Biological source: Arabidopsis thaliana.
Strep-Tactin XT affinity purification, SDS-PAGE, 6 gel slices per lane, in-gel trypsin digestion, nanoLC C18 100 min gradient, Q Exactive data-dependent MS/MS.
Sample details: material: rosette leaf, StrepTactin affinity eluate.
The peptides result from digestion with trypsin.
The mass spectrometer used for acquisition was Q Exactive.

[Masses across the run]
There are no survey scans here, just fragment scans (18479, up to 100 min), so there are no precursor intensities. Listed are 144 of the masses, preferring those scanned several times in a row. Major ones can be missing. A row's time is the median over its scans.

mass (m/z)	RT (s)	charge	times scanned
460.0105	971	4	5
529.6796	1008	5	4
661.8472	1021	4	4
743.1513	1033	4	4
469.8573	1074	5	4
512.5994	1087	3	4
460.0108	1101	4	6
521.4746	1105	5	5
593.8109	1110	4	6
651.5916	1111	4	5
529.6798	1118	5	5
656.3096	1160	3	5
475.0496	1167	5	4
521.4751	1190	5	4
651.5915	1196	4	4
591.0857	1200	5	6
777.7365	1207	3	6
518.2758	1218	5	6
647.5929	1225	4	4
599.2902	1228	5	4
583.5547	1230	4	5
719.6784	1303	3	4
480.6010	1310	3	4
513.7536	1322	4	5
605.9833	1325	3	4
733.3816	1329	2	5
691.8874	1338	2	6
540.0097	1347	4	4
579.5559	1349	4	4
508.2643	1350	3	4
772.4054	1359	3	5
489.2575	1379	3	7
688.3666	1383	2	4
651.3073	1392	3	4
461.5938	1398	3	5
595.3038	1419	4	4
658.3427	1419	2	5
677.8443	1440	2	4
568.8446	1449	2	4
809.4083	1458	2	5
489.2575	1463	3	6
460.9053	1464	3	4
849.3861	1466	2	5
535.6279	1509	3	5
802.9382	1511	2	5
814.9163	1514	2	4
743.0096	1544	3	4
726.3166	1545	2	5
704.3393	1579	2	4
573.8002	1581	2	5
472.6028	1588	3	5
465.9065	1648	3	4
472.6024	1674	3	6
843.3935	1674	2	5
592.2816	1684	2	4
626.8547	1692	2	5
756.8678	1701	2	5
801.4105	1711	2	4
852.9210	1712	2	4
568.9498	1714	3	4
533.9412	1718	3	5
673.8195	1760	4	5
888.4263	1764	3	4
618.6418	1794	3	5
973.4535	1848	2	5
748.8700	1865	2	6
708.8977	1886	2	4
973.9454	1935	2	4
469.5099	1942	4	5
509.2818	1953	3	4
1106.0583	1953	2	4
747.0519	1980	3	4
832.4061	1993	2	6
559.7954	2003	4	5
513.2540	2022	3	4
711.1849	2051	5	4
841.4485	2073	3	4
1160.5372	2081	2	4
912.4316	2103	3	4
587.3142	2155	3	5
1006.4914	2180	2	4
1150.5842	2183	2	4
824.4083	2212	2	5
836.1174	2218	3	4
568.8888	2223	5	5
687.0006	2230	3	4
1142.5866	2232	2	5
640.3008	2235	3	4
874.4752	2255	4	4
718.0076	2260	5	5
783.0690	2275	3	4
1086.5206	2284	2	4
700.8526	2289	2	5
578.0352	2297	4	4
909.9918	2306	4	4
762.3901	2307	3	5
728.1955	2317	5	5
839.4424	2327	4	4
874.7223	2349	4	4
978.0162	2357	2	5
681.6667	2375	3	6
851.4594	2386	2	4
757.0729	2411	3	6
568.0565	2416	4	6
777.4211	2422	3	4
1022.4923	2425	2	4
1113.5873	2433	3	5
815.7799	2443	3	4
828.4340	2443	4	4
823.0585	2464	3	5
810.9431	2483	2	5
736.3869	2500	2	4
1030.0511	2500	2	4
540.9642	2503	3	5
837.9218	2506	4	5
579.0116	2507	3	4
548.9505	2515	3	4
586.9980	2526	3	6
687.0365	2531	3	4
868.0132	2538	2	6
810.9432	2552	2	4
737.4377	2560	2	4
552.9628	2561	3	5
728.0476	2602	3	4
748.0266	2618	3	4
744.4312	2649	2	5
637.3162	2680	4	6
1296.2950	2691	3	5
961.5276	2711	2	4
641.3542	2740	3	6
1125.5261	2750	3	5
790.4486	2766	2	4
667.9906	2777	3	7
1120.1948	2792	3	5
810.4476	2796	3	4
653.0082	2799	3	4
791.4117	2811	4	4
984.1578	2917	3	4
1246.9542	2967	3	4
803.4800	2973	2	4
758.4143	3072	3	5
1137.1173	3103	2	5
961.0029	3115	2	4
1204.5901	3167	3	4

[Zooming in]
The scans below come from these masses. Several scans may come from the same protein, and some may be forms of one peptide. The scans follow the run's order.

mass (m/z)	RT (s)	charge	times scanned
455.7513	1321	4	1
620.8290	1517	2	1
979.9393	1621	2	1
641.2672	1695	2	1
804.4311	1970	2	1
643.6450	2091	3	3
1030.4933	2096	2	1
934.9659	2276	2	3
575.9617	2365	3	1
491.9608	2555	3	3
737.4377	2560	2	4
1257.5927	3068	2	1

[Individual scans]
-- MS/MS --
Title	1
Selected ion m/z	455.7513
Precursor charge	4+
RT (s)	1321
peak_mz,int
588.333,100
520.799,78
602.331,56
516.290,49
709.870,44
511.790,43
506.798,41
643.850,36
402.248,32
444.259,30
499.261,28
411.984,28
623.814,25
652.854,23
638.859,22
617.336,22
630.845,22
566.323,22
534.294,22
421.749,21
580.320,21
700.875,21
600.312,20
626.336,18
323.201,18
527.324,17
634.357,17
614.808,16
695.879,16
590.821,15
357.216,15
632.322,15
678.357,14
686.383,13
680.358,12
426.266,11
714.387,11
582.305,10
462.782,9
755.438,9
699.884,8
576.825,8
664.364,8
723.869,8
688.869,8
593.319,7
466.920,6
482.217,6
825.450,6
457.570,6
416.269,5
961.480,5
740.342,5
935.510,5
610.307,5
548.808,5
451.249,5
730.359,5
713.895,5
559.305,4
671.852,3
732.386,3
Candidates: {"RSLSIERPTYTNLNR": 0.99}
From: Tubulin alpha-2 chain (TUBA2, B9DGT7)
Annotated peaks: [(402.248, "y3+"), (516.290, "y4+"), (617.336, "y5+"), (632.322, "y10++"), (688.869, "y11++"), (732.386, "y12++"), (444.259, "b4+"), (686.383, "b6+"), (421.749, "b7++"), (520.799, "b9++"), (602.331, "b10++"), (652.854, "b11++"), (709.870, "b12++"), (499.261, "y4-NH3+"), (600.312, "y5-NH3+"), (961.480, "y8-NH3+"), (623.814, "y10-NH3++"), (680.358, "y11-NH3++"), (723.869, "y12-NH3++"), (511.790, "b9-H2O++"), (593.319, "b10-H2O++"), (643.850, "b11-H2O++"), (700.875, "b12-H2O++"), (451.249, "p-H2O++++")]

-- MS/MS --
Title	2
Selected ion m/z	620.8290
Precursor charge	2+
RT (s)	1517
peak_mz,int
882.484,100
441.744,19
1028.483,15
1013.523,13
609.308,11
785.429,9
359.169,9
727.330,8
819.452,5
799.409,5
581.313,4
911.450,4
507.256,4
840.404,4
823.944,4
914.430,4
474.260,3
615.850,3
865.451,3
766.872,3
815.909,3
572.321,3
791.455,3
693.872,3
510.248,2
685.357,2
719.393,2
Candidates: {"NLMPGGVNSPVR": 0.90}
From: Glutamate-1-semialdehyde 2,1-aminomutase 1, chloroplastic (GSA1, P42799) (or a close relative)
Annotated peaks: [(572.321, "y5+"), (785.429, "y8+"), (882.484, "y9+"), (441.744, "y9++"), (1013.523, "y10+"), (865.451, "y9-NH3+")]

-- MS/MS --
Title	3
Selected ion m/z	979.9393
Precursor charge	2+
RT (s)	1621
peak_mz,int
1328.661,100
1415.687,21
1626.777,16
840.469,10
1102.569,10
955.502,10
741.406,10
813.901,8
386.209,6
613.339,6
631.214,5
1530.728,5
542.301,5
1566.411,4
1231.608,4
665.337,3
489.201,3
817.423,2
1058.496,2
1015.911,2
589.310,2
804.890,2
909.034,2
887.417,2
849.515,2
Candidates: {"GC(+57.02)DPNSPEFDVQAGVNPR": 0.99}
From: CCR4-NOT transcription complex subunit 11 (NOT11, B4F7N8)
Annotated peaks: [(386.209, "y3+"), (542.301, "y5+"), (613.339, "y6+"), (741.406, "y7+"), (840.469, "y8+"), (955.502, "y9+"), (1102.569, "y10+"), (1231.608, "y11+"), (1328.661, "y12+"), (1415.687, "y13+"), (1626.777, "y15+"), (813.901, "y15++"), (631.214, "b6+"), (804.890, "y15-H2O++"), (489.201, "internal PEFD")]

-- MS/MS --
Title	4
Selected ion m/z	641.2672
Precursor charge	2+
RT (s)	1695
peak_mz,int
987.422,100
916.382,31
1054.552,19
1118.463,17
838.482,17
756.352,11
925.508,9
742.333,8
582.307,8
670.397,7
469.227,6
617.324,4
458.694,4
Candidates: {"YMAC(+57.02)C(+71.04)LMYR": 0.90}
From: Tubulin alpha-2 chain (TUBA2, B9DGT7) (or a close relative)
Annotated peaks: [(469.227, "y3+"), (582.307, "y4+"), (756.352, "y5+"), (916.382, "y6+"), (458.694, "y6++"), (987.422, "y7+"), (1118.463, "y8+")]

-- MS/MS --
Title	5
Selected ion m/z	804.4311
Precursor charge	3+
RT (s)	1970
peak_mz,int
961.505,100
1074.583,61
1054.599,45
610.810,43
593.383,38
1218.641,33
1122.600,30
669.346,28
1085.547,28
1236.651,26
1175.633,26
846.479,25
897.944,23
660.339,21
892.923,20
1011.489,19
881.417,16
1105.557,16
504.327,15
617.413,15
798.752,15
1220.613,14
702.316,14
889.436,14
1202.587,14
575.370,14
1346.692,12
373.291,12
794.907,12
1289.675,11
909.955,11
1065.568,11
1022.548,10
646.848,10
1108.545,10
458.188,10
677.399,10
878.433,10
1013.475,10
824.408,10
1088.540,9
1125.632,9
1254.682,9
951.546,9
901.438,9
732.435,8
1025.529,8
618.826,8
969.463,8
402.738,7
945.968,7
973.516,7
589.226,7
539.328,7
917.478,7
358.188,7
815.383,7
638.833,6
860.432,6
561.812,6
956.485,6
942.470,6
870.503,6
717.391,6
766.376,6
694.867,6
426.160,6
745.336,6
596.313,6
Candidates: {"KIITHPNFNGNTLDNDIMLIK": 0.99}
From: Trypsin (P00761, Sus scrofa), a common contaminant
Annotated peaks: [(504.327, "y4+"), (617.413, "y5+"), (732.435, "y6+"), (846.479, "y7+"), (961.505, "y8+"), (1074.583, "y9+"), (1175.633, "y10+"), (1289.675, "y11+"), (1346.692, "y12+"), (909.955, "y16++"), (1085.547, "y19++"), (593.383, "b5+"), (402.738, "b7++"), (951.546, "b8+"), (1065.568, "b9+"), (1122.600, "b10+"), (561.812, "b10++"), (1236.651, "b11+"), (618.826, "b11++"), (669.346, "b12++"), (897.944, "b16++"), (901.438, "y16-NH3++"), (969.463, "y17-H2O++"), (575.370, "b5-H2O+"), (1105.557, "b10-NH3+"), (1218.641, "b11-H2O+"), (660.339, "b12-H2O++"), (717.391, "b13-NH3++"), (889.436, "b16-NH3++"), (945.968, "b17-NH3++"), (1011.489, "b18-NH3++"), (798.752, "p-NH3+++"), (458.188, "internal LDND")]

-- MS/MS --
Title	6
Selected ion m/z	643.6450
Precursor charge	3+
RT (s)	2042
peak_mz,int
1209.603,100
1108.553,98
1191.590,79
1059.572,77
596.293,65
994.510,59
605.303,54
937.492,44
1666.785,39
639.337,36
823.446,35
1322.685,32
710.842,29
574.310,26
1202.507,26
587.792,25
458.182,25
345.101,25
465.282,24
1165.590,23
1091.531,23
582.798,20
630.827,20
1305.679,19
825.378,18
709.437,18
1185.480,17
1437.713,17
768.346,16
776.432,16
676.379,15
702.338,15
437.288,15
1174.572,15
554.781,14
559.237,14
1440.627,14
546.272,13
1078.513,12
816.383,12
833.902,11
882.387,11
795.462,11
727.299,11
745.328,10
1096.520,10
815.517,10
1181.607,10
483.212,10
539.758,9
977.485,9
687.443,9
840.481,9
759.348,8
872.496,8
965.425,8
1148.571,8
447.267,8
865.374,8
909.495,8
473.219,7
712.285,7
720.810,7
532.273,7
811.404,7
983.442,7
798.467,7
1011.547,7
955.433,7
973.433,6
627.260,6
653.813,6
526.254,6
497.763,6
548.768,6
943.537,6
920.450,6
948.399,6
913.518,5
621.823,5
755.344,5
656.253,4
Candidates: {"IITHPNFNGNTLDNDIM": 0.99}
From: Trypsin (P00761, Sus scrofa), a common contaminant
Annotated peaks: [(465.282, "b4+"), (676.379, "b6+"), (823.446, "b7+"), (937.492, "b8+"), (994.510, "b9+"), (497.763, "b9++"), (1108.553, "b10+"), (554.781, "b10++"), (1209.603, "b11+"), (605.303, "b11++"), (1322.685, "b12+"), (1437.713, "b13+"), (1666.785, "b15+"), (833.902, "b15++"), (447.267, "b4-H2O+"), (977.485, "b9-NH3+"), (1091.531, "b10-NH3+"), (546.272, "b10-NH3++"), (1191.590, "b11-H2O+"), (710.842, "b13-NH3++"), (825.378, "b15-NH3++"), (437.288, "a4+"), (909.495, "a8+"), (1181.607, "a11+")]

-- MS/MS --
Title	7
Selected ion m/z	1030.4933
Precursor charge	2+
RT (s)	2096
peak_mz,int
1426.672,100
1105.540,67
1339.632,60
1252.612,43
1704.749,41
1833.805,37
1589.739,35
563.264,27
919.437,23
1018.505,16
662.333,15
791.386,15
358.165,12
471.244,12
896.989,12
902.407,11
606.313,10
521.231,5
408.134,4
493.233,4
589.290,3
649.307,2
Candidates: {"ILEDYSSFSVQEVSEEAK": 0.99}
From: Protein EARLY-RESPONSIVE TO DEHYDRATION 7, chloroplastic (ERD7, O48832)
Annotated peaks: [(563.264, "y5+"), (662.333, "y6+"), (791.386, "y7+"), (919.437, "y8+"), (1018.505, "y9+"), (1105.540, "y10+"), (1252.612, "y11+"), (1339.632, "y12+"), (1426.672, "y13+"), (1589.739, "y14+"), (1704.749, "y15+"), (1833.805, "y16+"), (471.244, "b4+"), (902.407, "y8-NH3+")]

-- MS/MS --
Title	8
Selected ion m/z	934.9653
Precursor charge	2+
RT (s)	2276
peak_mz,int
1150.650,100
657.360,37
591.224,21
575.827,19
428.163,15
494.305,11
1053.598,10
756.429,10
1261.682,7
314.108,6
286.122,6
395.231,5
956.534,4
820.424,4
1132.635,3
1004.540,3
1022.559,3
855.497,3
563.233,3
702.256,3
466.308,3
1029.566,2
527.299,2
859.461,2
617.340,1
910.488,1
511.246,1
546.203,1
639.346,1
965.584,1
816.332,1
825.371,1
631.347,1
Candidates: {"C(+57.02)GIN(-17.03)YQPPTVVPGGDLAK": 0.35}
From: Tubulin alpha-2 chain (TUBA2, B9DGT7) (or a close relative), if the peptide is right
Annotated peaks: [(657.360, "y7+"), (756.429, "y8+"), (855.497, "y9+"), (956.534, "y10+"), (1053.598, "y11+"), (527.299, "y11++"), (1150.650, "y12+"), (575.827, "y12++"), (428.163, "b4+"), (591.224, "b5+"), (816.332, "b7+"), (639.346, "y7-H2O+"), (1132.635, "y12-H2O+"), (1261.682, "y13-NH3+"), (631.347, "y13-NH3++"), (702.256, "b6-NH3+"), (563.233, "a5+"), (395.231, "internal PPTV")]

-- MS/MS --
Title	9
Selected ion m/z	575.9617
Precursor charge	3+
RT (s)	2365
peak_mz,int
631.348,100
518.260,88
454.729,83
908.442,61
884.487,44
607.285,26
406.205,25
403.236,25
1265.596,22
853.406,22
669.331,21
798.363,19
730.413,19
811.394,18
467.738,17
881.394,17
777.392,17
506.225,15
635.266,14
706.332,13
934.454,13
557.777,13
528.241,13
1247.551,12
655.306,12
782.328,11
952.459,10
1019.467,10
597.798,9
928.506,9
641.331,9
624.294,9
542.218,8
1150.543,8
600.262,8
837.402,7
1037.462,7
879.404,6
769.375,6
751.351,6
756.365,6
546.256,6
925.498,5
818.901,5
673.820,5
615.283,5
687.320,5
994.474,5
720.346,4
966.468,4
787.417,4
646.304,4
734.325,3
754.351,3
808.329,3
Candidates: {"AVFVDLEPTVIDEVR with an aluminium ion in place of three protons (+23.958 Da) (unlocalised)": 0.90}
From: Tubulin alpha-2 chain (TUBA2, B9DGT7) (or a close relative)
Annotated peaks: [(403.236, "y3+"), (518.260, "y4+"), (631.348, "y5+"), (730.413, "y6+"), (928.506, "y8+"), (597.798, "y10++"), (655.306, "y11++"), (798.363, "b7+"), (646.304, "y11-H2O++"), (769.375, "y13-H2O++"), (818.901, "y14-H2O++")]

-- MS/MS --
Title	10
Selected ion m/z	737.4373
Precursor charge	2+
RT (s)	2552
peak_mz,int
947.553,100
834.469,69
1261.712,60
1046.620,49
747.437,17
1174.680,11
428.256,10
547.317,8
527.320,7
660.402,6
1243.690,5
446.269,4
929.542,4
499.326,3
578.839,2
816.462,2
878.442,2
Candidates: {"LVSQVISSLTASLR": 0.99}
From: Tubulin alpha-2 chain (TUBA2, B9DGT7) (or a close relative)
Annotated peaks: [(446.269, "y4+"), (547.317, "y5+"), (660.402, "y6+"), (747.437, "y7+"), (834.469, "y8+"), (947.553, "y9+"), (1046.620, "y10+"), (1174.680, "y11+"), (1261.712, "y12+"), (527.320, "b5+"), (816.462, "y8-H2O+"), (929.542, "y9-H2O+"), (578.839, "y11-H2O++"), (499.326, "a5+")]

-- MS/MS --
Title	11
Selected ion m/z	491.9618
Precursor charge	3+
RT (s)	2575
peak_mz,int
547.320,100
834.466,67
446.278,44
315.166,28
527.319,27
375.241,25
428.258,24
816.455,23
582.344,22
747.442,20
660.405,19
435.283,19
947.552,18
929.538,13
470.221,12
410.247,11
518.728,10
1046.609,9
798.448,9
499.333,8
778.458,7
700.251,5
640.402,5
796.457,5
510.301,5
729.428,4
The same neutral mass as scan 10, at another charge and at about the same time. Shared peaks include scan 10's b5+, y4+, y5+, y6+, y7+, y8+, y9+ and y10+.
Candidates: {"LVSQVISSLTASLR": 0.99}
From: Tubulin alpha-2 chain (TUBA2, B9DGT7) (or a close relative)
Annotated peaks: [(375.241, "y3+"), (446.278, "y4+"), (547.320, "y5+"), (660.405, "y6+"), (747.442, "y7+"), (834.466, "y8+"), (947.552, "y9+"), (1046.609, "y10+"), (428.258, "b4+"), (527.319, "b5+"), (640.402, "b6+"), (729.428, "y7-H2O+"), (816.455, "y8-H2O+"), (929.538, "y9-H2O+"), (410.247, "b4-H2O+"), (510.301, "b5-NH3+"), (796.457, "b8-H2O+"), (315.166, "internal VSQ")]

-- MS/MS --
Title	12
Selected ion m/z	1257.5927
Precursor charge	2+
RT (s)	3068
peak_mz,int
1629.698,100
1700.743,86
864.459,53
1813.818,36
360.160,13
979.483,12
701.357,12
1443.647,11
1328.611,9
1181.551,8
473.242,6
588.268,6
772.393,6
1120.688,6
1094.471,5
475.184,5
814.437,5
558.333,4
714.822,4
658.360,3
Candidates: {"IDPFDLLAGEDFSDDPSSASLFR": 0.90}
From: Trafficking protein particle complex subunit 13 (AN1_LOCUS11328, A0A654F2Y3)
Annotated peaks: [(864.459, "y8+"), (979.483, "y9+"), (1181.551, "y11+"), (1328.611, "y12+"), (1443.647, "y13+"), (1629.698, "y15+"), (1700.743, "y16+"), (1813.818, "y17+"), (473.242, "b4+"), (588.268, "b5+"), (701.357, "b6+"), (814.437, "b7+"), (475.184, "internal DPFD")]

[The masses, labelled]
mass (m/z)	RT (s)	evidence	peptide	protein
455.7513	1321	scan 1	RSLSIERPTYTNLNR	TUBA2
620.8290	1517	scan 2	NLMPGGVNSPVR	GSA1 (or a close relative)
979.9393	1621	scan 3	GC(+57.02)DPNSPEFDVQAGVNPR	NOT11
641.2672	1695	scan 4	YMAC(+57.02)C(+71.04)LMYR	TUBA2 (or a close relative)
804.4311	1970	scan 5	KIITHPNFNGNTLDNDIMLIK	Trypsin (P00761) of Sus scrofa, a contaminant
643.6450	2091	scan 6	IITHPNFNGNTLDNDIM	Trypsin (P00761) of Sus scrofa, a contaminant
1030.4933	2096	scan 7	ILEDYSSFSVQEVSEEAK	ERD7
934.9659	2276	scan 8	C(+57.02)GIN(-17.03)YQPPTVVPGGDLAK (only a guess)	TUBA2 (or a close relative), if the peptide is right
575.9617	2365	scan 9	AVFVDLEPTVIDEVR, carrying an aluminium ion in place of three protons (+23.958 Da) at an undetermined site	TUBA2 (or a close relative)
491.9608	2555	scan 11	LVSQVISSLTASLR	TUBA2 (or a close relative)
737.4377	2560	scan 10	LVSQVISSLTASLR	TUBA2 (or a close relative)
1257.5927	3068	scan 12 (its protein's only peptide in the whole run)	IDPFDLLAGEDFSDDPSSASLFR	Trafficking protein particle complex subunit 13 (A0A654F2Y3) (rests on one peptide)

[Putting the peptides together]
- Scans 1, 4, 9, 10 and 11: 4 peptides of Tubulin alpha-2 chain (TUBA2, B9DGT7). These scans cover residues 65-79, 215-243 and 312-320 of its 450 residues. 3 of the peptides could also come from a close relative. Scan 8 may belong here too.
- Scans 5 and 6: 2 peptides of Trypsin (P00761, Sus scrofa), a common contaminant. These scans cover residues 77-97 of its 231 residues.